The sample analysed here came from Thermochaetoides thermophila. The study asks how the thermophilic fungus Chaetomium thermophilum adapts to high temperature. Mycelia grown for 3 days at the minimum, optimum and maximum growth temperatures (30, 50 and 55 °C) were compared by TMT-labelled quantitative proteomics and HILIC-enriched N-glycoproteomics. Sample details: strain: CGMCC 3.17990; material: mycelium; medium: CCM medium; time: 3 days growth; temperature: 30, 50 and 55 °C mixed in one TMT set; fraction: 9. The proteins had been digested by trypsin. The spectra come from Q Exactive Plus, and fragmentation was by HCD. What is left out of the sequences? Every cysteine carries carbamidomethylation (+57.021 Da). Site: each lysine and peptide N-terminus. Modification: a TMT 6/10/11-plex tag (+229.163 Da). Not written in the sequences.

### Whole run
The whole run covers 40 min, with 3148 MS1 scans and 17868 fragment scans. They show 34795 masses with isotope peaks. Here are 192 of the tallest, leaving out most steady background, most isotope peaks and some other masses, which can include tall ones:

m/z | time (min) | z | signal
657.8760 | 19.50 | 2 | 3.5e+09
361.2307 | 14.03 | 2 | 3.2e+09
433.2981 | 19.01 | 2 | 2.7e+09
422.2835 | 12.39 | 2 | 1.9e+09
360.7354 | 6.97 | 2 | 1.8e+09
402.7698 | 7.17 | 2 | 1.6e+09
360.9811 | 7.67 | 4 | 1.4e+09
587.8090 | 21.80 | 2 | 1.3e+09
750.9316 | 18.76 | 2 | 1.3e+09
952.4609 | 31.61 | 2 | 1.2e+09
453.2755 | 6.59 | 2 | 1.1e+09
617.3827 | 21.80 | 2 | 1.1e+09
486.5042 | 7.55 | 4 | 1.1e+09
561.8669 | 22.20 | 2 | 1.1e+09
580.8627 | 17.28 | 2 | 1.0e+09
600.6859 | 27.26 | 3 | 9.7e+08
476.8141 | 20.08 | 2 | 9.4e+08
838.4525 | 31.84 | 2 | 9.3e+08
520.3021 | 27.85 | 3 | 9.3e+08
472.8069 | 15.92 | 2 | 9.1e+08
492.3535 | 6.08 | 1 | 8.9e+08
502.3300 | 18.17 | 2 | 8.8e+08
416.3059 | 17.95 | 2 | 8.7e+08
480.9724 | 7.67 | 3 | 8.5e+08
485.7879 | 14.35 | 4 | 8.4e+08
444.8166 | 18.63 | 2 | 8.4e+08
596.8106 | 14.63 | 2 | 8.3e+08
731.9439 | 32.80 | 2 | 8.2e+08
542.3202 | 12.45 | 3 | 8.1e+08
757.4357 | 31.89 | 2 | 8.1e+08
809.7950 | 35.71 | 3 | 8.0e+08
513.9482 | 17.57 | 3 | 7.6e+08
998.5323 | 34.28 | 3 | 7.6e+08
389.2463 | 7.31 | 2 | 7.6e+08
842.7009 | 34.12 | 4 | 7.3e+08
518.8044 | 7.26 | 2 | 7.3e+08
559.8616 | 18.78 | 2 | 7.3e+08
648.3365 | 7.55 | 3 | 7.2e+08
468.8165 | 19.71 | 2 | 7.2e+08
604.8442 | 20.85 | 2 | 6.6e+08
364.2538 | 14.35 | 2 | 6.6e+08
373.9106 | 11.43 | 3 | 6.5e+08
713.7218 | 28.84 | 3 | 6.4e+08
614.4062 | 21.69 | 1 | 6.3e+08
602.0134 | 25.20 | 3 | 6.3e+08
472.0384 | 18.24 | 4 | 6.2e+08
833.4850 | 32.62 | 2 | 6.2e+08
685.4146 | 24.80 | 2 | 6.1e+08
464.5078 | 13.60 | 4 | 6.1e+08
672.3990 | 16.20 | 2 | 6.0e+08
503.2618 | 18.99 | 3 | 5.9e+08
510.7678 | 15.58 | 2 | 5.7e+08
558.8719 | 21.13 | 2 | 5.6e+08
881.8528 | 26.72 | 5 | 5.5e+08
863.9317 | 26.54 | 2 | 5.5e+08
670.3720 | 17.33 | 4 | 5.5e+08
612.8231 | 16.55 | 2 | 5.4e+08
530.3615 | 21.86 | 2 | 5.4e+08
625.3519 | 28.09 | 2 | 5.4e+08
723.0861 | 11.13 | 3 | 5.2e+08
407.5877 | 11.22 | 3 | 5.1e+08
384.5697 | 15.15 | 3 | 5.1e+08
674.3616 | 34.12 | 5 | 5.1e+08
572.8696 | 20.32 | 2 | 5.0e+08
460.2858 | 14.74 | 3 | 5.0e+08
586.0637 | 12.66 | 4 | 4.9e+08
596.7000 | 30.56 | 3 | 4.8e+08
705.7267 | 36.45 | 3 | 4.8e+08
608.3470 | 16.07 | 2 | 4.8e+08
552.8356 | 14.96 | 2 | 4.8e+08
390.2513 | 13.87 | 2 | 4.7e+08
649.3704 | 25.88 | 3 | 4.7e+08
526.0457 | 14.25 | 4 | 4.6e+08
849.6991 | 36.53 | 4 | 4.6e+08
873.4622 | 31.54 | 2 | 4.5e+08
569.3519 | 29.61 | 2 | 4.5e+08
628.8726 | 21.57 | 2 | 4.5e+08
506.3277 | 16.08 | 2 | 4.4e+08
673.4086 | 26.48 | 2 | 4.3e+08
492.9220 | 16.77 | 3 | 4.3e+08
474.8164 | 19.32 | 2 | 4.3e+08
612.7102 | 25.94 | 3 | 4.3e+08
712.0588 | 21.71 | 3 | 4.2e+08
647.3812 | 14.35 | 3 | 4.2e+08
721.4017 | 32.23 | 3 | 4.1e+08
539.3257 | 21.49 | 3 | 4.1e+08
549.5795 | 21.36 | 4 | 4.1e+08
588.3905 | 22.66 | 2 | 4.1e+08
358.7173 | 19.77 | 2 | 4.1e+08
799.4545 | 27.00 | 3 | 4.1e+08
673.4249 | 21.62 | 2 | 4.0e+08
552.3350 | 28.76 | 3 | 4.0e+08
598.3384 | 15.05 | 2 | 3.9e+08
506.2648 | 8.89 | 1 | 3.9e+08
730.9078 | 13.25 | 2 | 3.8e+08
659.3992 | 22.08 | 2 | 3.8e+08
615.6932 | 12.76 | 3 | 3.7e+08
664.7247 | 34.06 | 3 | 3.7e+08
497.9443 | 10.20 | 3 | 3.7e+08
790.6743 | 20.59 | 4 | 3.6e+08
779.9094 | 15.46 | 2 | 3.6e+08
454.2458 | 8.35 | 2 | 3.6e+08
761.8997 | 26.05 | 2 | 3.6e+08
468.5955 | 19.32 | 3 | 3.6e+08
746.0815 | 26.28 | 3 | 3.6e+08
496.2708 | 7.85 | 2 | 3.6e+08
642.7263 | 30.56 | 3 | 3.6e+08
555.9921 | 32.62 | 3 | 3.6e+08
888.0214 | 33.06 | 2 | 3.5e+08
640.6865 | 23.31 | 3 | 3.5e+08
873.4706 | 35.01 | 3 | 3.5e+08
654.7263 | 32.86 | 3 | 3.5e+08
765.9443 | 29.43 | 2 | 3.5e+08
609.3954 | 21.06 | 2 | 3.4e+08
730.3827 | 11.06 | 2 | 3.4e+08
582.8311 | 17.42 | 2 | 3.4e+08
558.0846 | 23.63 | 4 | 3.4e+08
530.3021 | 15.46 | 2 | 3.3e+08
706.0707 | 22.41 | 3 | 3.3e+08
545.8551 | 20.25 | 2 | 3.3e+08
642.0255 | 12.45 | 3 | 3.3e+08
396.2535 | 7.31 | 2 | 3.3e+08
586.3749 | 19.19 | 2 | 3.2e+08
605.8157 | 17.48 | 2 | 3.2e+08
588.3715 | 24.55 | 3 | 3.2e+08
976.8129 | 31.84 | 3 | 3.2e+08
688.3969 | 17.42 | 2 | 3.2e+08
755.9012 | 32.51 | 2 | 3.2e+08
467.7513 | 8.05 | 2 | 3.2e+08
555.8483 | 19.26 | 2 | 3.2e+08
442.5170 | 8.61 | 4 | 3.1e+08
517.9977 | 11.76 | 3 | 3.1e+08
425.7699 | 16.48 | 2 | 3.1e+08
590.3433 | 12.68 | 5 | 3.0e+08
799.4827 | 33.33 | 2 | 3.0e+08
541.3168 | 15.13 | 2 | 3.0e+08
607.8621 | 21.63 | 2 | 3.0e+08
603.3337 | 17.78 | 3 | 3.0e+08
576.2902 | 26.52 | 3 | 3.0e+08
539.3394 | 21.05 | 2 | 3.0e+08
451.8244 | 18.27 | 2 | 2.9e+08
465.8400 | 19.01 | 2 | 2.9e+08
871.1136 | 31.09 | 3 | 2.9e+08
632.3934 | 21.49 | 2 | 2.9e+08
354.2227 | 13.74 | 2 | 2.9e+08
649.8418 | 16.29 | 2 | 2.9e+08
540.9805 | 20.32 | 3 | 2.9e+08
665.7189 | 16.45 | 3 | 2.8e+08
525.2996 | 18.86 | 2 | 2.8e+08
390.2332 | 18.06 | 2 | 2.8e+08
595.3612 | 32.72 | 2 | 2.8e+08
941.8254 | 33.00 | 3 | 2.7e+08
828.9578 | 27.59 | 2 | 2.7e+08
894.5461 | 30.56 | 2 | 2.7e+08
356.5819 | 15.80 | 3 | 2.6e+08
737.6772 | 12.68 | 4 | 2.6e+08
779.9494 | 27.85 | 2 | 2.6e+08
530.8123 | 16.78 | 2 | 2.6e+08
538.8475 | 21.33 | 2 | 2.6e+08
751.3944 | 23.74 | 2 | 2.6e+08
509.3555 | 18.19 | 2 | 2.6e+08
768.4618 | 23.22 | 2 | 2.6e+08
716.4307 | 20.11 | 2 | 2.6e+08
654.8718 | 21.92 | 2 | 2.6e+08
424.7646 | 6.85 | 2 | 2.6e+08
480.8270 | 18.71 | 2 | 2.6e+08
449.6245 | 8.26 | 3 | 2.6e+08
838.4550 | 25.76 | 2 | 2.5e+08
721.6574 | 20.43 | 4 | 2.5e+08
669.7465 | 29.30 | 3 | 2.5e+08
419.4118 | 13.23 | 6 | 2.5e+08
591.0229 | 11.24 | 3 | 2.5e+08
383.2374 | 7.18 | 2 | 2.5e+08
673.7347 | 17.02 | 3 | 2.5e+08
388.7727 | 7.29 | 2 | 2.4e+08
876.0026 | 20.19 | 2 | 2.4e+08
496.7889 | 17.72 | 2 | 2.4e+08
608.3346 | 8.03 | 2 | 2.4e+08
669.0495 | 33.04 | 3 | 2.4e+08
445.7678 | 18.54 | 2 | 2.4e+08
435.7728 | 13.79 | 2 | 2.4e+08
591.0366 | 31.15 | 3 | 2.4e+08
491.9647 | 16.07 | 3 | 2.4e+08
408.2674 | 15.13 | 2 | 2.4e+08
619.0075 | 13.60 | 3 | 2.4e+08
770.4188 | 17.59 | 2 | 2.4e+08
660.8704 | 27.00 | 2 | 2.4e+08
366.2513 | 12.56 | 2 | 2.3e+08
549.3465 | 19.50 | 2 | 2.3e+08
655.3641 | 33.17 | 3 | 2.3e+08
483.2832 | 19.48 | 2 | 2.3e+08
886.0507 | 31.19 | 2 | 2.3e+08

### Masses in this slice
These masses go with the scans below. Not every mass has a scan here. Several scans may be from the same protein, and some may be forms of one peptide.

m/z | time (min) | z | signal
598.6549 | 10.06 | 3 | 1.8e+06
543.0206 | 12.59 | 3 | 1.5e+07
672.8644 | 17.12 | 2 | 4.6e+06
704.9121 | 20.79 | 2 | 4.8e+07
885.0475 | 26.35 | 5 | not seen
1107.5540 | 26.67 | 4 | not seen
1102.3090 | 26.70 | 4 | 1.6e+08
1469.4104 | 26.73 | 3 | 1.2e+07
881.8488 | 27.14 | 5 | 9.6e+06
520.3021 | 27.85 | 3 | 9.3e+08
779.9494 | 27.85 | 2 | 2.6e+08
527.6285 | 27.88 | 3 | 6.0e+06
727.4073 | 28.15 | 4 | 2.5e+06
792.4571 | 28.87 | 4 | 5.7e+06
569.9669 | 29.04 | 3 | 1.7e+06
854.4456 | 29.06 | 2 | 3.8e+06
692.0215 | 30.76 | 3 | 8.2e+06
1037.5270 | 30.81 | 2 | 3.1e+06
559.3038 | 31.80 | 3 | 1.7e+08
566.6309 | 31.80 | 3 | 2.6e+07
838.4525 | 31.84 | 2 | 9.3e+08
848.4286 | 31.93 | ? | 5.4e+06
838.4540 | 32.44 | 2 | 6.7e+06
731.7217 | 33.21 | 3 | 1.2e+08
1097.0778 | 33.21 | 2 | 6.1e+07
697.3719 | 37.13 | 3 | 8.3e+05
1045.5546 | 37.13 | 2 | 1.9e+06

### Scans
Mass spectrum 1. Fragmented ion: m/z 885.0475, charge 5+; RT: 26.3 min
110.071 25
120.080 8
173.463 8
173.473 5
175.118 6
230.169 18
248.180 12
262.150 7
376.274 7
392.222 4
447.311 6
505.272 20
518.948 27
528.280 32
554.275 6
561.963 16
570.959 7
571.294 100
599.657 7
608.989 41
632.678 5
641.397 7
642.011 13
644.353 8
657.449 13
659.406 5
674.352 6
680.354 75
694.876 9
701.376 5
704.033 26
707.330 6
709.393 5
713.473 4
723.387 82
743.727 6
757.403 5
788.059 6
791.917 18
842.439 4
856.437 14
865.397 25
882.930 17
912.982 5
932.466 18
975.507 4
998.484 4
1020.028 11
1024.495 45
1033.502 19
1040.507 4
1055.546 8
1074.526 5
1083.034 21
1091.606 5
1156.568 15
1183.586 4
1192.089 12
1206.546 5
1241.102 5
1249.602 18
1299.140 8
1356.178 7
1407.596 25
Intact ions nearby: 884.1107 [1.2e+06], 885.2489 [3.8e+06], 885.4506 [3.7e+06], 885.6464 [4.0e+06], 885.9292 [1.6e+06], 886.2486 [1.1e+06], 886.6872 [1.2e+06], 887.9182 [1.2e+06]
Fragment annotation: immonium H at 110.071, immonium F at 120.080, y1 at 175.118, intact tag at 230.169, y5 at 505.272, b14³⁺ at 528.280, b15³⁺ at 571.294, b16³⁺ at 608.989, b17³⁺ at 642.011, b11²⁺ at 644.353, internal W(ox)VK at 659.406, b18³⁺ at 680.354, b12²⁺ at 694.876, b19³⁺ at 704.033, y7 at 707.330, b13²⁺ at 723.387, b14²⁺ at 791.917, b15²⁺ at 856.437, y9 at 865.397, y16²⁺ at 882.930, b16²⁺ at 912.982, y17²⁺ at 932.466, b18²⁺ at 1020.028, y18-H2O²⁺ at 1024.495, y18²⁺ at 1033.502, b19²⁺ at 1055.546, y19-NH3²⁺ at 1074.526, y19²⁺ at 1083.034, y20²⁺ at 1156.568, y21²⁺ at 1192.089, y22²⁺ at 1249.602, y23²⁺ at 1299.140, y15 at 1407.596
Matches:
1. GTGFGVRPTANTGHELVDAFVW(ox)VKPGGESDGTSDTSAAR: 40%
2. anything else: 60%
Protein: Glucanase (CTHT_0050750, G0SD43, Chaetomium thermophilum), if the peptide is right

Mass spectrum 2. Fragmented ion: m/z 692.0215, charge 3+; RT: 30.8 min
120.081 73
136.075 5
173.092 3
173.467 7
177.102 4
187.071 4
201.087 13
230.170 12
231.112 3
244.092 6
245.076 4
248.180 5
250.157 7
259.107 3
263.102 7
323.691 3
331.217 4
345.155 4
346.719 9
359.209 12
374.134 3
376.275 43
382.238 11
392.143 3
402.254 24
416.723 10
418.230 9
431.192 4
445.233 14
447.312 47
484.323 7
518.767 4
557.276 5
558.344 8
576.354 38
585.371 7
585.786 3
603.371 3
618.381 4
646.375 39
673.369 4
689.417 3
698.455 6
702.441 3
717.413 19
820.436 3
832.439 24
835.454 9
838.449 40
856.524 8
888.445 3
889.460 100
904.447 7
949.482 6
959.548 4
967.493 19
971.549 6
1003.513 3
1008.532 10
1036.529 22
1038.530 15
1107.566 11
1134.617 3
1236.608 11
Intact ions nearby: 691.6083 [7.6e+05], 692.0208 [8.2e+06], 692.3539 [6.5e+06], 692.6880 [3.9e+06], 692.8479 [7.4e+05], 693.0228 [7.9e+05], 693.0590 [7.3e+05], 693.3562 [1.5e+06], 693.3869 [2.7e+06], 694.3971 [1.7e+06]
Fragment annotation: immonium F at 120.081, internal AE-CO at 173.092, internal AD at 187.071, internal AE at 201.087, intact tag at 230.170, internal ADG at 244.092, internal DE at 245.076, internal FD at 263.102, b1 at 331.217, internal EFD-H2O at 374.134, y1 at 376.275, internal EFD at 392.143, b2 at 402.254, internal PFAD at 431.192, y2 at 447.312, y3-H2O at 558.344, y3 at 576.354, a4 at 618.381, b4 at 646.375, y4-H2O at 673.369, a5 at 689.417, b5 at 717.413, y5-H2O at 820.436, b6 at 832.439, y5 at 838.449, b7 at 889.460, y6-H2O at 949.482, y6 at 967.493, a8 at 1008.532, b8 at 1036.529, y7 at 1038.530, b9 at 1107.566, b10 at 1236.608
Matches:
1. TAPFADGFAEFDEAK: 99%
Protein: Tubulin gamma chain (CTHT_0046010, G0S9I5, Chaetomium thermophilum)

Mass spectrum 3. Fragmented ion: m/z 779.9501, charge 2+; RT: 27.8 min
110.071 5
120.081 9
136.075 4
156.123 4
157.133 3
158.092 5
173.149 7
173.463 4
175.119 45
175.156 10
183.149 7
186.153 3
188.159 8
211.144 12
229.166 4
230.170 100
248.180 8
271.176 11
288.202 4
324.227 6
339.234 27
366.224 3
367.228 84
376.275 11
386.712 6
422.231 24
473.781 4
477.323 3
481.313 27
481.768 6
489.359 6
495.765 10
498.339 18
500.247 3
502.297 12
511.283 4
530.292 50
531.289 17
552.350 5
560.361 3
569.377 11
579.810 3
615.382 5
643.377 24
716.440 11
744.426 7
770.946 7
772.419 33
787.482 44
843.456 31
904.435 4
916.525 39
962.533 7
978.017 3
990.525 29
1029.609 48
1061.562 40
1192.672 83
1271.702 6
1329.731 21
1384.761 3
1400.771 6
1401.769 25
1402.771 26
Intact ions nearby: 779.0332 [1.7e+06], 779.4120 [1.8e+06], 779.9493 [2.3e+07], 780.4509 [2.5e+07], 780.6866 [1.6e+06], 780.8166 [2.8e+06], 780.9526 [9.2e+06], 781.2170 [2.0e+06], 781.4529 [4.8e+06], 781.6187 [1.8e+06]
Fragment annotation: immonium H at 110.071, immonium F at 120.081, immonium Y at 136.075, y1-NH3 at 158.092, y1 at 175.119, internal PL-CO at 183.149, internal PL at 211.144, intact tag at 230.170, y2-NH3 at 271.176, y2 at 288.202, internal PLL at 324.227, a1 at 339.234, b1 at 367.228, b5²⁺ at 422.231, y4-NH3 at 481.313, b6²⁺ at 495.765, y4 at 498.339, a2 at 502.297, b2 at 530.292, b7²⁺ at 531.289, y5-NH3 at 552.350, y5 at 569.377, b8²⁺ at 579.810, a3 at 615.382, b3 at 643.377, y6 at 716.440, a4 at 744.426, p-H2O²⁺ at 770.946, b4 at 772.419, y7 at 787.482, b5 at 843.456, y8 at 916.525, a6 at 962.533, b6 at 990.525, y9 at 1029.609, b7 at 1061.562, y10 at 1192.672, b9 at 1271.702
Matches:
1. HYIEAFAPLLR: 99%
Protein: Glucanase (CTHT_0050750, G0SD43, Chaetomium thermophilum)

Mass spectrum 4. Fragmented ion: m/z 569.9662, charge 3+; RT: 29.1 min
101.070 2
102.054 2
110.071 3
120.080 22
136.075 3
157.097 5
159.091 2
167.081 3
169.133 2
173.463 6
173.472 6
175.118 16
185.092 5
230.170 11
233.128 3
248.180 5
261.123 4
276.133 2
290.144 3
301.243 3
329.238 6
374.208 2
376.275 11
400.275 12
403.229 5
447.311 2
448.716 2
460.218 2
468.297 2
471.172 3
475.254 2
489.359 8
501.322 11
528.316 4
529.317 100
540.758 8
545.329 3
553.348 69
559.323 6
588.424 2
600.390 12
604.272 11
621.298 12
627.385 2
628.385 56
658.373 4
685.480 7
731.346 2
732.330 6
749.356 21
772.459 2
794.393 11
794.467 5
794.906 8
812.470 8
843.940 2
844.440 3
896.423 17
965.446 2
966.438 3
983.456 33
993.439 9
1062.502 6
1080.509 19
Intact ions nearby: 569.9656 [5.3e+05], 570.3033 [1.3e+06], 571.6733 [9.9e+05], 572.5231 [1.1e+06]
Fragment annotation: immonium Q at 101.070, immonium E at 102.054, immonium F at 120.080, internal PS-CO at 157.097, immonium W at 159.091, internal PS-H2O at 167.081, y1 at 175.118, internal PS at 185.092, intact tag at 230.170, internal FQ at 276.133, y2 at 290.144, a1 at 301.243, b1 at 329.238, b2 at 400.275, y3 at 403.229, y6²⁺ at 448.716, internal QW(diox)L at 460.218, a3 at 501.322, b3 at 529.317, y8²⁺ at 540.758, a4 at 600.390, y4-NH3 at 604.272, y4 at 621.298, b4 at 628.385, y5-H2O at 731.346, y5-NH3 at 732.330, y5 at 749.356, b6-H2O at 794.467, b6 at 812.470, y6 at 896.423, y7-H2O at 965.446, y7-NH3 at 966.438, y7 at 983.456, y8-H2O at 1062.502, y8 at 1080.509
Matches:
1. VAEVPSFQW(diox)LDR: 90%
Protein: Glucanase (CTHT_0050750, G0SD43, Chaetomium thermophilum)

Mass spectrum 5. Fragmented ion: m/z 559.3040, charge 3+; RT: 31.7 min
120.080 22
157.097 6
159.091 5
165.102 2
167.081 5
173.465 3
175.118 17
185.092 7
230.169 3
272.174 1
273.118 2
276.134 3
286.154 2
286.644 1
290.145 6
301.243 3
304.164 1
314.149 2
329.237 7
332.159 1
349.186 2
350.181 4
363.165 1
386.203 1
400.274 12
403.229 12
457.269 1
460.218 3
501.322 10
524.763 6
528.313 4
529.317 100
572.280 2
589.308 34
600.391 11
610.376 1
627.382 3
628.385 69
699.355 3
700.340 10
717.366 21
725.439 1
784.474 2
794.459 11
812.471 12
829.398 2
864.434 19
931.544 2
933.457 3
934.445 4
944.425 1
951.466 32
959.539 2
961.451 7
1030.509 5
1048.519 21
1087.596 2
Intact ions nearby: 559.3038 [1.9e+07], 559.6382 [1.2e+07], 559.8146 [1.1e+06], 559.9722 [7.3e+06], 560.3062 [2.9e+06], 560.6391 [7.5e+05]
Against scan 4, this peptide measures about 31.99 Da lighter. Recurring here: that scan's b1, b2, b3, b4, b6, y1, y2 and y3. Moved by the same mass: that scan's y4 to 589.308, y5 to 717.366, y6 to 864.434, y7 to 951.466, y8 to 1048.519.
Fragment annotation: immonium F at 120.080, internal PS-CO at 157.097, immonium W at 159.091, internal PS-H2O at 167.081, y1 at 175.118, internal PS at 185.092, intact tag at 230.169, y2-NH3 at 273.118, internal FQ at 276.134, y4-H2O²⁺ at 286.154, y4-NH3²⁺ at 286.644, y2 at 290.145, a1 at 301.243, internal PSF-H2O at 314.149, b1 at 329.237, internal PSF at 332.159, y5-H2O²⁺ at 350.181, internal SFQ at 363.165, y3-NH3 at 386.203, b2 at 400.274, y3 at 403.229, internal PSFQ at 460.218, a3 at 501.322, y8²⁺ at 524.763, b3 at 529.317, y4-NH3 at 572.280, y4 at 589.308, a4 at 600.391, b4-H2O at 610.376, b4 at 628.385, y5-H2O at 699.355, y5-NH3 at 700.340, y5 at 717.366, b5 at 725.439, a6 at 784.474, b6-H2O at 794.459, b6 at 812.471, y6 at 864.434, a7 at 931.544, y7-H2O at 933.457, y7-NH3 at 934.445, y7 at 951.466, b7 at 959.539, y8-H2O at 1030.509, y8 at 1048.519, b8 at 1087.596
Matches:
1. VAEVPSFQWLDR: 99%
Protein: Glucanase (CTHT_0050750, G0SD43, Chaetomium thermophilum)

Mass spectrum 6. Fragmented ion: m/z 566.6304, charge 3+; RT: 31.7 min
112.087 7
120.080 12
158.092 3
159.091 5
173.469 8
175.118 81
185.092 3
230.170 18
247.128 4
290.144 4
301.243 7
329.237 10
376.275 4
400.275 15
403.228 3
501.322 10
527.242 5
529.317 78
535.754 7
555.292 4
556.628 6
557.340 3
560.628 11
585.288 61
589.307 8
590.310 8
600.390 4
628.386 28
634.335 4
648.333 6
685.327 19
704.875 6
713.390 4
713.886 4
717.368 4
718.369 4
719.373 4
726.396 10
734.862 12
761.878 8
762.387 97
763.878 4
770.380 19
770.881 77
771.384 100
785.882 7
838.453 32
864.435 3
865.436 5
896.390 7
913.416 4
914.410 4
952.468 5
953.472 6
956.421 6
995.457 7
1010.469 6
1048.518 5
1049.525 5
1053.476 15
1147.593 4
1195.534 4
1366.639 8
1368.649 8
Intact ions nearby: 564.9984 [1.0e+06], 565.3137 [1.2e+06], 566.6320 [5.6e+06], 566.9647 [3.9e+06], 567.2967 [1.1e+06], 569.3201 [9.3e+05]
Fragment annotation: none made
Matches: no reliable match

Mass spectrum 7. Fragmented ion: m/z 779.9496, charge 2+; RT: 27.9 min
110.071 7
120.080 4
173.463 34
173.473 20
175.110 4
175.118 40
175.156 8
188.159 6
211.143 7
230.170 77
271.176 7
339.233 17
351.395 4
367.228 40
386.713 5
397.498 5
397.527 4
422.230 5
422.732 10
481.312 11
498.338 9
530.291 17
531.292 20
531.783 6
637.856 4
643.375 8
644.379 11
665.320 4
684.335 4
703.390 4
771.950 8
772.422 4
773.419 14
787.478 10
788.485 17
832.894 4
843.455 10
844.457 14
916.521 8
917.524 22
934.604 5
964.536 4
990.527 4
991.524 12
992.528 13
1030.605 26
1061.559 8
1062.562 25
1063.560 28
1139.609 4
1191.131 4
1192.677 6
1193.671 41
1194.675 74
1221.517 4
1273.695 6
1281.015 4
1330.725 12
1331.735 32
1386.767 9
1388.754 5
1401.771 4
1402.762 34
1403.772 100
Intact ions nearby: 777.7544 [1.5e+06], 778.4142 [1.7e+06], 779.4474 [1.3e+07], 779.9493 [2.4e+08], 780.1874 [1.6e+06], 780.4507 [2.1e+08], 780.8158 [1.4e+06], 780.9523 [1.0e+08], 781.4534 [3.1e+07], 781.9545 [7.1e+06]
Same precursor as scan 3 and at about the same time. Shared peaks include that scan's b5²⁺, b6, b7, y1, y4, y7, y8 and y10.
Fragment annotation: immonium H at 110.071, immonium F at 120.080, y1 at 175.118, intact tag at 230.170, y2-NH3 at 271.176, a1 at 339.233, b1 at 367.228, b5²⁺ at 422.230, y4-NH3 at 481.312, y4 at 498.338, b2 at 530.291, b3 at 643.375, b4 at 772.422, y7 at 787.478, b5 at 843.455, y8 at 916.521, b6 at 990.527, b7 at 1061.559, y10 at 1192.677
Matches:
1. HYIEAFAPLLR: 99%
Protein: Glucanase (CTHT_0050750, G0SD43, Chaetomium thermophilum)

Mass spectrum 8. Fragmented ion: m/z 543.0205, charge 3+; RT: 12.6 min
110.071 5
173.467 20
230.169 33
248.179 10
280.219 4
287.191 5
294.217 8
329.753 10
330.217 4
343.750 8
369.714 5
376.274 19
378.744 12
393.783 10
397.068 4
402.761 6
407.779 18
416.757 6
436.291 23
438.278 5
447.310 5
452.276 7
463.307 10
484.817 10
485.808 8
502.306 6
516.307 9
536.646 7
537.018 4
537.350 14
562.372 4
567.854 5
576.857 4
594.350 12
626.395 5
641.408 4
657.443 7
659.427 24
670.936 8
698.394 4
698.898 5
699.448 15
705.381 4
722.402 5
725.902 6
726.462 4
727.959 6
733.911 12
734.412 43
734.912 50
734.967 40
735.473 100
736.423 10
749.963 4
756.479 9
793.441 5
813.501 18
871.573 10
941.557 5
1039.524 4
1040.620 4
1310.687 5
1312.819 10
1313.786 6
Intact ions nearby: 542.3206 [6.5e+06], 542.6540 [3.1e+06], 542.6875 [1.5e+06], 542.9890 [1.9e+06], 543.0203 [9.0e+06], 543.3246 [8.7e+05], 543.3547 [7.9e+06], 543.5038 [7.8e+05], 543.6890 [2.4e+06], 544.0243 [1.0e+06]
Fragment annotation: intact tag at 230.169, b1²⁺ at 294.217, y4²⁺ at 330.217, b2²⁺ at 343.750, y1 at 376.274, y5²⁺ at 378.744, b3²⁺ at 407.779, b4²⁺ at 436.291, b5²⁺ at 484.817, p-H2O³⁺ at 537.018, p-NH3³⁺ at 537.350, y3 at 562.372, b7-H2O²⁺ at 567.854, b7²⁺ at 576.857, b8²⁺ at 626.395, y4 at 659.427, y5 at 756.479, y6 at 813.501, b4 at 871.573, y7 at 941.557, y8 at 1040.620
Matches:
1. KVQGPPSVK: 99%
Protein: Gylcosyl hydrolase 115 C-terminal domain-containing protein (CTHT_0018210, G0S2R7, Chaetomium thermophilum)

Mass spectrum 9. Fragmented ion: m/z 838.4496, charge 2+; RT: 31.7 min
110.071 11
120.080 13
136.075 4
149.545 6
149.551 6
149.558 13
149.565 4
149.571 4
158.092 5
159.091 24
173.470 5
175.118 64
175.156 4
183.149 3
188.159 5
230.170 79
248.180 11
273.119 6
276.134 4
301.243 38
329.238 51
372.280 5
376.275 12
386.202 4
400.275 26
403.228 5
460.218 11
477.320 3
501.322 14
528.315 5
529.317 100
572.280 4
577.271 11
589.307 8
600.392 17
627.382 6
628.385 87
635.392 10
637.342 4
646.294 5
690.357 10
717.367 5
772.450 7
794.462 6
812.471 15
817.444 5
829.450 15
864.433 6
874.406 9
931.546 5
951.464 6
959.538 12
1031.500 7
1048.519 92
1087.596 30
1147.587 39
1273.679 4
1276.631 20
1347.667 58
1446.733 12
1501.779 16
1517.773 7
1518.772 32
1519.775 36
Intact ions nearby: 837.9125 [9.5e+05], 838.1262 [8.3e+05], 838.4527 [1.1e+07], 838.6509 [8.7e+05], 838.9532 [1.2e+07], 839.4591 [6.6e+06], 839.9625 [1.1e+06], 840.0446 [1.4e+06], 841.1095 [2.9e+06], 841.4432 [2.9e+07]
The same neutral mass as scan 5, at another charge and at about the same time. Recurring here: that scan's b8, y1, y3, y4, y5, y6, y7 and y8.
Fragment annotation: immonium F at 120.080, y1-NH3 at 158.092, immonium W at 159.091, y1 at 175.118, intact tag at 230.170, y2-NH3 at 273.119, internal FQ at 276.134, a1 at 301.243, b1 at 329.238, a2 at 372.280, y3-NH3 at 386.202, b2 at 400.275, y3 at 403.228, internal PSFQ at 460.218, a3 at 501.322, b3 at 529.317, y4-NH3 at 572.280, y4 at 589.307, a4 at 600.392, b4 at 628.385, internal PSFQW at 646.294, y5 at 717.367, b6-H2O at 794.462, b6 at 812.471, p-H2O²⁺ at 829.450, y6 at 864.433, a7 at 931.546, y7 at 951.464, b7 at 959.538, y8-NH3 at 1031.500, y8 at 1048.519, b8 at 1087.596, y9 at 1147.587, b9 at 1273.679, y10 at 1276.631, y11 at 1347.667, b11 at 1501.779
Matches:
1. VAEVPSFQWLDR: 99%
Protein: Glucanase (CTHT_0050750, G0SD43, Chaetomium thermophilum)

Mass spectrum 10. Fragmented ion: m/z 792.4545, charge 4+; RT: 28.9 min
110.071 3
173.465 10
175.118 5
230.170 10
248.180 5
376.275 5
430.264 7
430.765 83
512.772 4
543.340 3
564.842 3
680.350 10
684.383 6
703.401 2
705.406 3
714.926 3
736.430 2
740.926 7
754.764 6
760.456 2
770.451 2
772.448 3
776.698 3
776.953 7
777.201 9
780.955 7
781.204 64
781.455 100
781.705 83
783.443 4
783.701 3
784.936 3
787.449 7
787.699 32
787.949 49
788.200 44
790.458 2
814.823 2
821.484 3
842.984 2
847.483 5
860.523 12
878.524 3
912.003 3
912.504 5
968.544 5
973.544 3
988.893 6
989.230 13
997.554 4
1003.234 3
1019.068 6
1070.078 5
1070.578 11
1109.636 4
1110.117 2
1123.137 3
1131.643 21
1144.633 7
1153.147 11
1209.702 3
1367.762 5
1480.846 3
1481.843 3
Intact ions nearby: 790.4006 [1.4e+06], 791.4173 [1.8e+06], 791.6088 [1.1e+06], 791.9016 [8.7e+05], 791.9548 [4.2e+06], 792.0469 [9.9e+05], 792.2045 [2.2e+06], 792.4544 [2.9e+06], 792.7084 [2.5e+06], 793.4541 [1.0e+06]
Fragment annotation: none made
Matches: no peptide assigned

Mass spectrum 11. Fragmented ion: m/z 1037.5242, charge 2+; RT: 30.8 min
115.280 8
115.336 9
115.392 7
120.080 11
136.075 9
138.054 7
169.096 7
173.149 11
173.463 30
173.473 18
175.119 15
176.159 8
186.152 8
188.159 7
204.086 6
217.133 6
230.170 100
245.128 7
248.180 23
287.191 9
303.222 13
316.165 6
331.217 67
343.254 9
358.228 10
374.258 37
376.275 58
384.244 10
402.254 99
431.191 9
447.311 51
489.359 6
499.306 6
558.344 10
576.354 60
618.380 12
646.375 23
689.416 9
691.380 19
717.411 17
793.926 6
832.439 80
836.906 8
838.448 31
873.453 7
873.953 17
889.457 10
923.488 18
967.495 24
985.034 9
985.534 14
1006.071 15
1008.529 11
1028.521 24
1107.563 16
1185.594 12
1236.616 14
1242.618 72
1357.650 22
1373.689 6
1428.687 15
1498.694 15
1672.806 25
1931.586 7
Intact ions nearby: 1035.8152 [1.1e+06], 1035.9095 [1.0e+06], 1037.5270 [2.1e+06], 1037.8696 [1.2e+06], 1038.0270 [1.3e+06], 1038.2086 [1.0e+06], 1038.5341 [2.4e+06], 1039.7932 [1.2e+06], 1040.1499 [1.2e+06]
The same neutral mass as scan 2, in a different charge state and at about the same time. Recurring here: scan 2's b7, b9, b10, y1, y2, y3, y5 and y6.
Fragment annotation: immonium F at 120.080, internal AP at 169.096, internal PF-CO at 217.133, intact tag at 230.170, internal PF at 245.128, a1 at 303.222, internal APF at 316.165, b1 at 331.217, a2 at 374.258, y1 at 376.275, b2-H2O at 384.244, b2 at 402.254, internal PFAD at 431.191, y2 at 447.311, b3 at 499.306, y3-H2O at 558.344, y3 at 576.354, a4 at 618.380, b4 at 646.375, a5 at 689.416, y4 at 691.380, b5 at 717.411, b6 at 832.439, y13²⁺ at 836.906, y5 at 838.448, b7 at 889.457, y6 at 967.495, p-H2O²⁺ at 1028.521, b9 at 1107.563, y8 at 1185.594, b10 at 1236.616, y9 at 1242.618, y10 at 1357.650, y11 at 1428.687, b12 at 1498.694, y13 at 1672.806
Matches:
1. TAPFADGFAEFDEAK: 99%
Protein: Tubulin gamma chain (CTHT_0046010, G0S9I5, Chaetomium thermophilum)

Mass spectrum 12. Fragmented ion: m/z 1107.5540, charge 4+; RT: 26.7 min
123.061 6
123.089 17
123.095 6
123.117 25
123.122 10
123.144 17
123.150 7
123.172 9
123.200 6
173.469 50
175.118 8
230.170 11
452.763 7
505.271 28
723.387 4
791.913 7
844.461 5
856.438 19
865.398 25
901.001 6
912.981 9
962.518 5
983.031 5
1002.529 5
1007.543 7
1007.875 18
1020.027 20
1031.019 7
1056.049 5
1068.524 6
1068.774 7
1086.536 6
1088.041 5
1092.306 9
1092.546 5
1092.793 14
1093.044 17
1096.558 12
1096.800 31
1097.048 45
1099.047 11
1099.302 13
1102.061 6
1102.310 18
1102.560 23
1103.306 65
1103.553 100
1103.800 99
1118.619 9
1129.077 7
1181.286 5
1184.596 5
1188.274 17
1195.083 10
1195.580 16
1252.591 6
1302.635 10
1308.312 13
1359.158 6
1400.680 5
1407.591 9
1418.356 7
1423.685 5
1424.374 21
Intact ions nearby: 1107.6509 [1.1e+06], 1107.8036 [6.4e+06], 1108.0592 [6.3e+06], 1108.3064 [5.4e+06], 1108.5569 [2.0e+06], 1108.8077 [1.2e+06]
Fragment annotation: none made
Matches: no reliable match

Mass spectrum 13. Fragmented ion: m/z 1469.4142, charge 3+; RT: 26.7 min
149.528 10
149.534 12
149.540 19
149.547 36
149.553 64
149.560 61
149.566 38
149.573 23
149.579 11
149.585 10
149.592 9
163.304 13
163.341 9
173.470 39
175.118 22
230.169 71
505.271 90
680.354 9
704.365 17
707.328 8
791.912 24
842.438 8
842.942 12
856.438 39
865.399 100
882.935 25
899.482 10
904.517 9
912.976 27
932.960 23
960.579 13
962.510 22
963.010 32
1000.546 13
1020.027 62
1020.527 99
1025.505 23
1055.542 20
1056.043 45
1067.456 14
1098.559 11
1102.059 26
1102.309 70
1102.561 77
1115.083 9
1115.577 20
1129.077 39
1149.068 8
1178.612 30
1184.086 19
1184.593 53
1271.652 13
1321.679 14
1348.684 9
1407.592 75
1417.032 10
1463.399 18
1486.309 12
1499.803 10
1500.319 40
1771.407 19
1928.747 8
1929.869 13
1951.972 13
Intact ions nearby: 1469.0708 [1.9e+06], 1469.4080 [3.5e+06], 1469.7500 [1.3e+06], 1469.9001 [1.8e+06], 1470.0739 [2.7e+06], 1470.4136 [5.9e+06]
Fragment annotation: y1 at 175.118, intact tag at 230.169, y5 at 505.271, y7 at 707.328, b14²⁺ at 791.912, b15²⁺ at 856.438, y9 at 865.399, y16²⁺ at 882.935, b7 at 904.517, b16²⁺ at 912.976, b17²⁺ at 962.510, b17²⁺ iso1 at 963.010, b18²⁺ at 1020.027, b18²⁺ iso1 at 1020.527, y18²⁺ at 1025.505, b19²⁺ at 1055.542, b19²⁺ iso1 at 1056.043, y11 at 1067.456, b20²⁺ at 1129.077, b21²⁺ at 1178.612, y21²⁺ at 1184.086, y21²⁺ iso1 at 1184.593, b22²⁺ at 1271.652, y15 at 1407.592, p-NH3³⁺ at 1463.399, b24²⁺ at 1499.803
Matches:
1. GTGFGVRPTANTGHELVDAFVWVKPGGESDGTSDTSAAR via the M+1 peak: 90%
Protein: Glucanase (CTHT_0050750, G0SD43, Chaetomium thermophilum)

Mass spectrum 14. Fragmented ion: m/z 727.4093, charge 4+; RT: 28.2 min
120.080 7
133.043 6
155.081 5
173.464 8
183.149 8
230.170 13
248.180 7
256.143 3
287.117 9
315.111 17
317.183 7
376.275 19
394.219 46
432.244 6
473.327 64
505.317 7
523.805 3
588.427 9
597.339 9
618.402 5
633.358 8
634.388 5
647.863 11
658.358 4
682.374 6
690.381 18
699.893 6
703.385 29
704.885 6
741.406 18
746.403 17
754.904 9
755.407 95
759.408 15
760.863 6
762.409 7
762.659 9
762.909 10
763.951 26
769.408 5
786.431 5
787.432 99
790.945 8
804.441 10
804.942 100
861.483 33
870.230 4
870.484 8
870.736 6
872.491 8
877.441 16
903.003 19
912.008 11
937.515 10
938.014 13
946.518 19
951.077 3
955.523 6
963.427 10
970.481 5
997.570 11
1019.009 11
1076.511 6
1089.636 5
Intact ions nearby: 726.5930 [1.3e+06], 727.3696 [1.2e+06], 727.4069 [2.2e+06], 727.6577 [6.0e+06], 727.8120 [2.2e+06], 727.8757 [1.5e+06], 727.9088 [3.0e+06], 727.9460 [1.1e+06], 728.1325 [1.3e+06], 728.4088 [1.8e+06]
Fragment annotation: immonium F at 120.080, immonium C(cam) at 133.043, internal PG at 155.081, intact tag at 230.170, internal PGC at 315.111, y3²⁺ at 317.183, y1 at 376.275, y5²⁺ at 394.219, y2 at 473.327, b5²⁺ at 523.805, b6²⁺ at 597.339, y3 at 633.358, b7²⁺ at 647.863, b8-H2O²⁺ at 682.374, y4 at 690.381, b9-H2O²⁺ at 746.403, b9²⁺ at 755.407, y5 at 787.432, b10²⁺ at 804.942, b11²⁺ at 861.483, b12-H2O²⁺ at 903.003, b12²⁺ at 912.008, b13-H2O²⁺ at 946.518, b13²⁺ at 955.523, y7 at 997.570
Matches:
1. GKWESFTSQVITSPIPGCPK: 90%
Protein: Gylcosyl hydrolase 115 C-terminal domain-containing protein (CTHT_0018210, G0S2R7, Chaetomium thermophilum)

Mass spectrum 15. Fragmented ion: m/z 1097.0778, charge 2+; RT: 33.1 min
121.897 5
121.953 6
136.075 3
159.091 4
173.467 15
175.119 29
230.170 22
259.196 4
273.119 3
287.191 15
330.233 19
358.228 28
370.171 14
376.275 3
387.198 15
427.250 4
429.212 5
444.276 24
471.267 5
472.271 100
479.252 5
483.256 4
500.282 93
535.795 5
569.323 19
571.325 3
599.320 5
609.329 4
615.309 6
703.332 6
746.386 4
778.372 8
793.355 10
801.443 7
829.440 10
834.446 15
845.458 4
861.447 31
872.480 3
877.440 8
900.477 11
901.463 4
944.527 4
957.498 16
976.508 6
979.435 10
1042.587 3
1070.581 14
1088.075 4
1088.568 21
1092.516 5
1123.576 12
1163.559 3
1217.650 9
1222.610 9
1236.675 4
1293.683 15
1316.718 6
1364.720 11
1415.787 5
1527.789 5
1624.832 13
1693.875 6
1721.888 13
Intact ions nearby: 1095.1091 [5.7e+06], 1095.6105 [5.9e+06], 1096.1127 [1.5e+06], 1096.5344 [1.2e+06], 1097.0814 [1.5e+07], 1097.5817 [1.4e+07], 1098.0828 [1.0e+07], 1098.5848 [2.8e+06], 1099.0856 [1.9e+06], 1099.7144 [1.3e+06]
Fragment annotation: immonium Y at 136.075, y1 at 175.119, intact tag at 230.170, a1 at 259.196, y2-NH3 at 273.119, b1 at 287.191, a2 at 330.233, b2 at 358.228, y3-NH3 at 370.171, y3 at 387.198, internal PPYA at 429.212, a3 at 444.276, b3 at 472.271, y4-NH3 at 483.256, y4 at 500.282, b4 at 569.323, internal PPYAGI at 599.320, y5 at 615.309, y6 at 778.372, a6 at 801.443, b6 at 829.440, y15²⁺ at 861.447, a7 at 872.480, y7 at 877.440, b7 at 900.477, b8 at 957.498, y8 at 976.508, a9 at 1042.587, b9 at 1070.581, p-H2O²⁺ at 1088.075, p-NH3²⁺ at 1088.568, y9 at 1123.576, b10 at 1217.650, y11 at 1293.683, b11 at 1316.718, y12 at 1364.720, b12 at 1415.787, y13 at 1527.789, y14 at 1624.832, b14 at 1693.875, y15 at 1721.888
Matches:
1. GANPPYAGIFVVYDLPDR: 99%
Protein: Glucanase (CTHT_0050750, G0SD43, Chaetomium thermophilum)

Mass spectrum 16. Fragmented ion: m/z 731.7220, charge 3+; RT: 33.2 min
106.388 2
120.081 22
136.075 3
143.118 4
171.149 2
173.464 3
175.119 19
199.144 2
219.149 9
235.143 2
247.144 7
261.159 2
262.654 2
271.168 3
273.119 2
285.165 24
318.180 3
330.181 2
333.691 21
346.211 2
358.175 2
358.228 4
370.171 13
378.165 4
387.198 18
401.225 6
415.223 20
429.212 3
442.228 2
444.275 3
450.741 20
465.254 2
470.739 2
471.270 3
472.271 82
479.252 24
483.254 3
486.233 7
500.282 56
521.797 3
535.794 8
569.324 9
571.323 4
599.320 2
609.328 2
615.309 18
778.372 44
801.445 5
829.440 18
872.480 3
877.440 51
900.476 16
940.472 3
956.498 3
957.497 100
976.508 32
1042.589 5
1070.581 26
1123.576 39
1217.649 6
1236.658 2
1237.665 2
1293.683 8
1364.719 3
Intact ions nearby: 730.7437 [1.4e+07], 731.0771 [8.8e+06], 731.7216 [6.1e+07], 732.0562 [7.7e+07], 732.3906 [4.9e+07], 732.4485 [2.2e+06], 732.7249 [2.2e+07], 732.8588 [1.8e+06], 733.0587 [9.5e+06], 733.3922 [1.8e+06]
Same neutral mass as scan 15, in a different charge state and at about the same time. Shared peaks include that scan's y4, y5, y6, y7, y8, y9, y11 and y12.
Fragment annotation: immonium F at 120.081, immonium Y at 136.075, internal VV-CO at 171.149, y1 at 175.119, internal VV at 199.144, internal FV-CO at 219.149, internal FV at 247.144, internal IF at 261.159, y2-NH3 at 273.119, internal GIF at 318.180, internal FVV at 346.211, internal PPY at 358.175, b2 at 358.228, y3-NH3 at 370.171, internal VYD at 378.165, y3 at 387.198, internal PPYA at 429.212, a3 at 444.275, b3 at 472.271, y4-NH3 at 483.254, internal PPYAG at 486.233, y4 at 500.282, b4 at 569.324, internal PPYAGI at 599.320, y5 at 615.309, y6 at 778.372, a6 at 801.445, b6 at 829.440, a7 at 872.480, y7 at 877.440, b7 at 900.476, b8-NH3 at 940.472, b8 at 957.497, y8 at 976.508, a9 at 1042.589, b9 at 1070.581, y9 at 1123.576, b10 at 1217.649, y10 at 1236.658, y10 iso1 at 1237.665, y11 at 1293.683, y12 at 1364.719
Matches:
1. GANPPYAGIFVVYDLPDR: 99%
Protein: Glucanase (CTHT_0050750, G0SD43, Chaetomium thermophilum)

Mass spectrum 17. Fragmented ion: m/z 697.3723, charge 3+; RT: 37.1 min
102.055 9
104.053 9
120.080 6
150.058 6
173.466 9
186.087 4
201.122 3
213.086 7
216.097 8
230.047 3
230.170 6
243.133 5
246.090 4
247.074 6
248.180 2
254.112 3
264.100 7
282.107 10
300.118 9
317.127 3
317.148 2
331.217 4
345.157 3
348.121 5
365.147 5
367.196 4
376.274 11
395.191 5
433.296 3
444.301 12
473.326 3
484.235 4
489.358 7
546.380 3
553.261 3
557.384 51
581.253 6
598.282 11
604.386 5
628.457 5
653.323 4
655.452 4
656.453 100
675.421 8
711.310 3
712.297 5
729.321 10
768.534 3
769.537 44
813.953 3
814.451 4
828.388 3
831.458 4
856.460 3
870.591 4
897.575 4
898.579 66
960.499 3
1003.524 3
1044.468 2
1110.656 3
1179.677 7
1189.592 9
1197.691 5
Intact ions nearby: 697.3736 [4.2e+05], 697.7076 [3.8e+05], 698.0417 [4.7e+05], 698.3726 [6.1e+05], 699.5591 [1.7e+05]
Fragment annotation: immonium E at 102.055, immonium M at 104.053, y1 at 150.058, internal AN at 186.087, internal SL at 201.122, internal PD at 213.086, internal TN at 216.097, intact tag at 230.170, internal IE at 243.133, y2-H2O at 246.090, y2-NH3 at 247.074, y2 at 264.100, internal PDS-H2O at 282.107, internal PDS at 300.118, internal ANM at 317.127, b1 at 331.217, internal NMV at 345.157, y3-NH3 at 348.121, y3 at 365.147, b2 at 444.301, internal PDSLA at 484.235, b3 at 557.384, internal PDSLAN at 598.282, a4 at 628.457, b4 at 656.453, b5 at 769.537, b6 at 898.579, b8 at 1110.656, b9-H2O at 1179.677, b9 at 1197.691
Matches:
1. TILVIEPDSLANMVTNM: 99%
Protein: Glucanase (CTHT_0050750, G0SD43, Chaetomium thermophilum)

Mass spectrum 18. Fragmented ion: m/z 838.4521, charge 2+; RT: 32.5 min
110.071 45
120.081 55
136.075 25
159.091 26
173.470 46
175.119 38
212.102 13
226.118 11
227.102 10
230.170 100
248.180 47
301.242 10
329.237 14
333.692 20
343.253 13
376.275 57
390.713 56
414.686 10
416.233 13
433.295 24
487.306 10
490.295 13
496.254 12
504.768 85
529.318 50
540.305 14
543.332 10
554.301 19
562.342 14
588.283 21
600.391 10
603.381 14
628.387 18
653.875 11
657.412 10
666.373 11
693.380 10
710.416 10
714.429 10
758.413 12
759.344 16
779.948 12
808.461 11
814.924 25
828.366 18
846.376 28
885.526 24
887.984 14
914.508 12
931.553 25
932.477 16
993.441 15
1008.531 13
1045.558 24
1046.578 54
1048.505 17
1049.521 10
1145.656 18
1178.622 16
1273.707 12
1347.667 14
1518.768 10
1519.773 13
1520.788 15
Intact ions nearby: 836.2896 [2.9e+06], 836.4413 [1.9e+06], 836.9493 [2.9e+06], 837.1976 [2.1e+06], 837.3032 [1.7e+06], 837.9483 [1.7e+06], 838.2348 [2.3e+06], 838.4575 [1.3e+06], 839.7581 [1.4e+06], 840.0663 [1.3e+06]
The same neutral mass as scan 5, in a different charge state. Recurring here: that scan's b1, b3, b4 and y1.
Fragment annotation: immonium F at 120.081, immonium W at 159.091, y1 at 175.119, intact tag at 230.170, a1 at 301.242, b1 at 329.237, b3 at 529.318, a4 at 600.391, b4 at 628.387, y11 at 1347.667
Matches:
1. VAEVPSFQWLDR: 90%
Protein: Glucanase (CTHT_0050750, G0SD43, Chaetomium thermophilum)

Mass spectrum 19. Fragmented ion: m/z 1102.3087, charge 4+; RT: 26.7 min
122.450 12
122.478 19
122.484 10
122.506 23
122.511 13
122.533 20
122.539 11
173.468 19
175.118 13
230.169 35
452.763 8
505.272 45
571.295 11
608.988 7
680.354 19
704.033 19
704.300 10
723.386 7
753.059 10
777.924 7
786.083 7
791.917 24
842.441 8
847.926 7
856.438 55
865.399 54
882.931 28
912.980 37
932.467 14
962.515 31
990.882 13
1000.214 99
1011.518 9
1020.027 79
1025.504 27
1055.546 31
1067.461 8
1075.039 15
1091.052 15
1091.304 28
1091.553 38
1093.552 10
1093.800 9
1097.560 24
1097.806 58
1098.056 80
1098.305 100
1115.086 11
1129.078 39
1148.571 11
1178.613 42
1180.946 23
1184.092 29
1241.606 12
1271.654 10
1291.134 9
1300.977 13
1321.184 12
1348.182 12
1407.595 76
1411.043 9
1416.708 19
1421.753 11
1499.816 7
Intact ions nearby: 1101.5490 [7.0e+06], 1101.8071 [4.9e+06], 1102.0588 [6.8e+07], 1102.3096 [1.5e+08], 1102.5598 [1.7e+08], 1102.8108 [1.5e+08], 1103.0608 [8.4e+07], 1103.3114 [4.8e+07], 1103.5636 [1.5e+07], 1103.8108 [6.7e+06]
Fragment annotation: y1 at 175.118, intact tag at 230.169, b7²⁺ at 452.763, y5 at 505.272, b15³⁺ at 571.295, b16³⁺ at 608.988, b18³⁺ at 680.354, b19³⁺ at 704.033, y15²⁺ at 704.300, b13²⁺ at 723.386, b20³⁺ at 753.059, b21³⁺ at 786.083, b14²⁺ at 791.917, b15-NH3²⁺ at 847.926, b15²⁺ at 856.438, y9 at 865.399, y16²⁺ at 882.931, b16²⁺ at 912.980, y17²⁺ at 932.467, b17²⁺ at 962.515, b24³⁺ at 1000.214, b18-NH3²⁺ at 1011.518, b18²⁺ at 1020.027, y18²⁺ at 1025.504, b19²⁺ at 1055.546, y11 at 1067.461, y19²⁺ at 1075.039, p-H2O⁴⁺ at 1097.560, p-NH3⁴⁺ at 1097.806, p-NH3⁴⁺ iso1 at 1098.056, p-NH3⁴⁺ iso2 at 1098.305, b20²⁺ at 1129.078, y20²⁺ at 1148.571, b21²⁺ at 1178.613, b30³⁺ at 1180.946, y21²⁺ at 1184.092, y22²⁺ at 1241.606, b22²⁺ at 1271.654, y23²⁺ at 1291.134, b34³⁺ at 1300.977, b23²⁺ at 1321.184, y15 at 1407.595, b38³⁺ at 1411.043, b24²⁺ at 1499.816
Matches:
1. GTGFGVRPTANTGHELVDAFVWVKPGGESDGTSDTSAAR via the M+1 peak: 90%
Protein: Glucanase (CTHT_0050750, G0SD43, Chaetomium thermophilum)

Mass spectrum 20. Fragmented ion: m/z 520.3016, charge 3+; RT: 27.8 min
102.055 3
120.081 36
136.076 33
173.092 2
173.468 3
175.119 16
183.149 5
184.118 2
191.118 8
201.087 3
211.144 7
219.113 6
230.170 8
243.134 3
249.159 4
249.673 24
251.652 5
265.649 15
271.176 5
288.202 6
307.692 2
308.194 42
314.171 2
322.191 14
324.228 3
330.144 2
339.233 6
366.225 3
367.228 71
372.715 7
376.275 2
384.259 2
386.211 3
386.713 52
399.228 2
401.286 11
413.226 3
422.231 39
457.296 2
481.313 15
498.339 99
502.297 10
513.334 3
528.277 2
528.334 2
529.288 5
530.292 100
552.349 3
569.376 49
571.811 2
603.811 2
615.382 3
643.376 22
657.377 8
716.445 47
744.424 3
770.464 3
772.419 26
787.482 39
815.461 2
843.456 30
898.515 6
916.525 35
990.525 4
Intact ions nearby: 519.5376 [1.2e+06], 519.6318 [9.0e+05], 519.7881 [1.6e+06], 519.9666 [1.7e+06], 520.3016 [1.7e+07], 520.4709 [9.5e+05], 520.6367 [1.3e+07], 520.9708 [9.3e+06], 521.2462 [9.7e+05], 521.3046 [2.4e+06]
The same neutral mass as scan 7, in a different charge state and at about the same time. The peaks in common include that scan's b4, b5, b5²⁺, b6, y1, y4, y7 and y8.
Fragment annotation: immonium E at 102.055, immonium F at 120.081, immonium Y at 136.076, internal EA-CO at 173.092, y1 at 175.119, internal PL-CO at 183.149, b1²⁺ at 184.118, internal AF-CO at 191.118, internal EA at 201.087, internal PL at 211.144, internal AF at 219.113, intact tag at 230.170, internal IE at 243.134, y4²⁺ at 249.673, b2²⁺ at 265.649, y2-NH3 at 271.176, y2 at 288.202, internal IEA at 314.171, b3²⁺ at 322.191, internal PLL at 324.228, a1 at 339.233, b1 at 367.228, y3-NH3 at 384.259, b4²⁺ at 386.713, y3 at 401.286, b5-H2O²⁺ at 413.226, b5²⁺ at 422.231, y4-NH3 at 481.313, y4 at 498.339, a2 at 502.297, b2 at 530.292, y5-NH3 at 552.349, y5 at 569.376, a3 at 615.382, b3 at 643.376, y6 at 716.445, a4 at 744.424, b4 at 772.419, y7 at 787.482, a5 at 815.461, b5 at 843.456, y8-H2O at 898.515, y8 at 916.525, b6 at 990.525
Matches:
1. HYIEAFAPLLR: 99%
Protein: Glucanase (CTHT_0050750, G0SD43, Chaetomium thermophilum)

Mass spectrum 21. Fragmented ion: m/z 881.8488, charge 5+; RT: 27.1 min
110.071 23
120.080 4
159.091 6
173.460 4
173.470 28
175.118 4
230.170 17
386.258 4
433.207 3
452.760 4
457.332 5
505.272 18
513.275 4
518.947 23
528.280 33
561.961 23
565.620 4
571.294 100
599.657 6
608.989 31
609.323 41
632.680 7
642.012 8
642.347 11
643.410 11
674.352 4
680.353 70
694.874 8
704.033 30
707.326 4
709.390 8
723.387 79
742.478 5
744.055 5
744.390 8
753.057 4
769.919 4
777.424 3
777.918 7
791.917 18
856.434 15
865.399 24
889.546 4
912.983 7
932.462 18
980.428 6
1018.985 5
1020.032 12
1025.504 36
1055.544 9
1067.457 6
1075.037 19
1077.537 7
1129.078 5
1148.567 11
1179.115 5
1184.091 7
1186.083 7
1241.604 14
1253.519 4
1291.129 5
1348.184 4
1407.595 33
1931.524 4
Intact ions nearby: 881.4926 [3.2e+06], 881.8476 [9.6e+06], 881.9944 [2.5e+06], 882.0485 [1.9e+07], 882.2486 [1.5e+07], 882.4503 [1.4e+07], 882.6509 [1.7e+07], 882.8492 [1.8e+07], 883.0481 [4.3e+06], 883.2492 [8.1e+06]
Fragment annotation: immonium H at 110.071, immonium F at 120.080, immonium W at 159.091, y1 at 175.118, intact tag at 230.170, y9²⁺ at 433.207, b7²⁺ at 452.760, internal VK at 457.332, y5 at 505.272, b14³⁺ at 528.280, b15³⁺ at 571.294, b16³⁺ at 608.989, b16³⁺ iso1 at 609.323, b17³⁺ at 642.012, b17³⁺ iso1 at 642.347, internal WVK at 643.410, b18³⁺ at 680.353, b12²⁺ at 694.874, b19³⁺ at 704.033, y7 at 707.326, b13²⁺ at 723.387, internal VWVK at 742.478, b20³⁺ at 753.057, b14²⁺ at 791.917, b15²⁺ at 856.434, y9 at 865.399, b16²⁺ at 912.983, y17²⁺ at 932.462, y10 at 980.428, b18²⁺ at 1020.032, y18²⁺ at 1025.504, b19²⁺ at 1055.544, y11 at 1067.457, y19²⁺ at 1075.037, b20²⁺ at 1129.078, y20²⁺ at 1148.567, y21²⁺ at 1184.091, y22²⁺ at 1241.604, y13 at 1253.519, y23²⁺ at 1291.129, y15 at 1407.595
Matches:
1. GTGFGVRPTANTGHELVDAFVWVKPGGESDGTSDTSAAR: 99%
Protein: Glucanase (CTHT_0050750, G0SD43, Chaetomium thermophilum)

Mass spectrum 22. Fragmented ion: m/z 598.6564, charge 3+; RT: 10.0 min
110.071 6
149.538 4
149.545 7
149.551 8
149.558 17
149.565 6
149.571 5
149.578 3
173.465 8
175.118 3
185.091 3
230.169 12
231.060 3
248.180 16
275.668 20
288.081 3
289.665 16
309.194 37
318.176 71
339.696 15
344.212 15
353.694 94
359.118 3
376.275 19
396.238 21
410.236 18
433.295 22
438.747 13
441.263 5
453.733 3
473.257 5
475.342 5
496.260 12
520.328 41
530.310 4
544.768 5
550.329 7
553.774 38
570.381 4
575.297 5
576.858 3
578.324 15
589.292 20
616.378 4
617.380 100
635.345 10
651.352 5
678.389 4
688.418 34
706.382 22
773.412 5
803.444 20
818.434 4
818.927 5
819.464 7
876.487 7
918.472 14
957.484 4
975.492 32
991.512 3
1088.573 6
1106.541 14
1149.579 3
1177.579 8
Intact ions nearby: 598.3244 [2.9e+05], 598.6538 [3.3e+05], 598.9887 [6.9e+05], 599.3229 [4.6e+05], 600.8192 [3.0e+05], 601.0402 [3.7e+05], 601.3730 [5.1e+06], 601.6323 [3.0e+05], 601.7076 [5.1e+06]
Fragment annotation: immonium H at 110.071, internal PS at 185.091, intact tag at 230.169, internal N(deam)D at 231.060, internal GN(deam)D at 288.081, b3²⁺ at 289.665, y4²⁺ at 309.194, b4²⁺ at 318.176, b1 at 344.212, b5²⁺ at 353.694, internal GN(deam)DA at 359.118, y1 at 376.275, b6²⁺ at 410.236, y2 at 433.295, b7²⁺ at 438.747, b2 at 441.263, b8²⁺ at 496.260, y3 at 520.328, b9-H2O²⁺ at 544.768, a3 at 550.329, b9²⁺ at 553.774, b3 at 578.324, b10²⁺ at 589.292, y4 at 617.380, b4 at 635.345, a5 at 678.389, y5 at 688.418, b5 at 706.382, y6 at 803.444, b6 at 819.464, b7 at 876.487, y7 at 918.472, y8-H2O at 957.484, y8 at 975.492, b8 at 991.512, y9 at 1088.573, b9 at 1106.541, a10 at 1149.579, b10 at 1177.579
Matches:
1. NPHGAIGN(deam)DAPSGK: 99%
Protein: NOT2/NOT3/NOT5 C-terminal domain-containing protein (CTHT_0033050, G0S5I2, Chaetomium thermophilum)

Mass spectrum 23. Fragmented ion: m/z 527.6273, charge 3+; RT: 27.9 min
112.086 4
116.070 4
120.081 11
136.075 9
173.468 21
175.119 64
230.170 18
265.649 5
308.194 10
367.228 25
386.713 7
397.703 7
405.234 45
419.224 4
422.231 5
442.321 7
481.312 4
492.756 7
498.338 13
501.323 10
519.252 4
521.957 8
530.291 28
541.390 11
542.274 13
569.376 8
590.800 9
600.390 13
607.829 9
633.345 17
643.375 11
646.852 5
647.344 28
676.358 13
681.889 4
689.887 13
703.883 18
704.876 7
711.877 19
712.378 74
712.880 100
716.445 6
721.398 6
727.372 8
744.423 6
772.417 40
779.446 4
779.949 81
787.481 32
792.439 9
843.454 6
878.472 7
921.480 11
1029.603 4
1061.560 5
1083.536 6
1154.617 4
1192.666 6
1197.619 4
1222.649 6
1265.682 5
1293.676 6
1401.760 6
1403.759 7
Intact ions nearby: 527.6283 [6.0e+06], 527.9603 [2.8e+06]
Fragment annotation: none made
Matches: unknown

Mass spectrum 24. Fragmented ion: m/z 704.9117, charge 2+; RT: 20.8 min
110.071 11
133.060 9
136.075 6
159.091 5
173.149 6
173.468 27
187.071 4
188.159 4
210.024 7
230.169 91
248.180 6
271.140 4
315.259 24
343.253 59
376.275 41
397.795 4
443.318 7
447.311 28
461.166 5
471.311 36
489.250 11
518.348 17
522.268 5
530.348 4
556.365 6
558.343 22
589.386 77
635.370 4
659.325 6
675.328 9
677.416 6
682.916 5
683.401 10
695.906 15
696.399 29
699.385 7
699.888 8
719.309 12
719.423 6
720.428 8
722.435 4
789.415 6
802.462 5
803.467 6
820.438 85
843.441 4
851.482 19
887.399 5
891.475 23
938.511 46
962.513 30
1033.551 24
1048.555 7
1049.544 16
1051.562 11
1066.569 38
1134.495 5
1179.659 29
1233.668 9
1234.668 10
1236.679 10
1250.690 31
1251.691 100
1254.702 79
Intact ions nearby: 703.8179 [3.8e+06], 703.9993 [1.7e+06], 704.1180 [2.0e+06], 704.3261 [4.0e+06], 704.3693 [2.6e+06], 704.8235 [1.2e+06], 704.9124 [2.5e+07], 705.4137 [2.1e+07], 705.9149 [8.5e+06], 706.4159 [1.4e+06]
Fragment annotation: internal DA at 187.071, intact tag at 230.169, a1 at 315.259, b1 at 343.253, y1 at 376.275, a2 at 443.318, y2 at 447.311, b2 at 471.311, y3 at 518.348, a3 at 530.348, b3 at 558.343, y4 at 589.386, p-H2O²⁺ at 695.906, p-NH3²⁺ at 696.399, b5 at 820.438, y6 at 851.482, b6 at 891.475, y7 at 938.511, b7 at 962.513, b8 at 1033.551, y8-H2O at 1048.555, y8-NH3 at 1049.544, y8 at 1066.569
Matches:
1. LQSFDAAAK: 99%
Protein: Uncharacterized protein (CTHT_0069760, G0SHE7, Chaetomium thermophilum)

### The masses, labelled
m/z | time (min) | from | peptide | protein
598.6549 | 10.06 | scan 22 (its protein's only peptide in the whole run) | NPHGAIGN(deam)DAPSGK | NOT2/NOT3/NOT5 C-terminal domain-containing protein (G0S5I2) (rests on one peptide)
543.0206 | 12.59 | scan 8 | KVQGPPSVK | Gylcosyl hydrolase 115 C-terminal domain-containing protein (G0S2R7)
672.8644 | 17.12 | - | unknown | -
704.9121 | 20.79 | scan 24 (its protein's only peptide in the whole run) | LQSFDAAAK | Uncharacterized protein (G0SHE7) (rests on one peptide)
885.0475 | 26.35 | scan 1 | GTGFGVRPTANTGHELVDAFVW(ox)VKPGGESDGTSDTSAAR (only a guess) | Glucanase (G0SD43), if the peptide is right
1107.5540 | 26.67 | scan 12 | unknown | -
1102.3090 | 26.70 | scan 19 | GTGFGVRPTANTGHELVDAFVWVKPGGESDGTSDTSAAR via the M+1 peak | Glucanase (G0SD43)
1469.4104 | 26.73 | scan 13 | GTGFGVRPTANTGHELVDAFVWVKPGGESDGTSDTSAAR via the M+1 peak | Glucanase (G0SD43)
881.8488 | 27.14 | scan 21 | GTGFGVRPTANTGHELVDAFVWVKPGGESDGTSDTSAAR | Glucanase (G0SD43)
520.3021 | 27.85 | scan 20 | HYIEAFAPLLR | Glucanase (G0SD43)
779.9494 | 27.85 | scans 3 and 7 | HYIEAFAPLLR | Glucanase (G0SD43)
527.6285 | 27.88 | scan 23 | unknown | -
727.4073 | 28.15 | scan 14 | GKWESFTSQVITSPIPGCPK | Gylcosyl hydrolase 115 C-terminal domain-containing protein (G0S2R7)
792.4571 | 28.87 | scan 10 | unknown | -
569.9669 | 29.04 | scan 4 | VAEVPSFQW(diox)LDR | Glucanase (G0SD43)
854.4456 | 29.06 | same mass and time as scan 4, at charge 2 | VAEVPSFQW(diox)LDR | Glucanase (G0SD43)
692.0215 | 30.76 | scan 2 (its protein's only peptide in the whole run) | TAPFADGFAEFDEAK | Tubulin gamma chain (G0S9I5) (rests on one peptide)
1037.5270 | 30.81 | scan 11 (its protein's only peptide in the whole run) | TAPFADGFAEFDEAK | Tubulin gamma chain (G0S9I5) (rests on one peptide)
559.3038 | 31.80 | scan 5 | VAEVPSFQWLDR | Glucanase (G0SD43)
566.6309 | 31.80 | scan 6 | unknown | -
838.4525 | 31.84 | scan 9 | VAEVPSFQWLDR | Glucanase (G0SD43)
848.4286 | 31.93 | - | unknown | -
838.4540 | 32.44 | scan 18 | VAEVPSFQWLDR | Glucanase (G0SD43)
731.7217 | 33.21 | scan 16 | GANPPYAGIFVVYDLPDR | Glucanase (G0SD43)
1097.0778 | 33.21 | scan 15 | GANPPYAGIFVVYDLPDR | Glucanase (G0SD43)
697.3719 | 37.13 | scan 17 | TILVIEPDSLANMVTNM | Glucanase (G0SD43)
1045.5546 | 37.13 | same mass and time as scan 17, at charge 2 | TILVIEPDSLANMVTNM | Glucanase (G0SD43)

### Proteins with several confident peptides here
- Scans 3, 4, 5, 7, 9, 13, 15, 16, 17, 18, 19, 20 and 21: 5 peptides of Glucanase (CTHT_0050750, G0SD43, Chaetomium thermophilum). These scans cover residues 155-166, 188-205, 245-261, 359-369 and 402-440 of its 476 residues. Scan 1 may belong here too.
- Scans 8 and 14: 2 peptides of Gylcosyl hydrolase 115 C-terminal domain-containing protein (CTHT_0018210, G0S2R7, Chaetomium thermophilum). These scans cover residues 153-172 and 221-229 of its 1073 residues.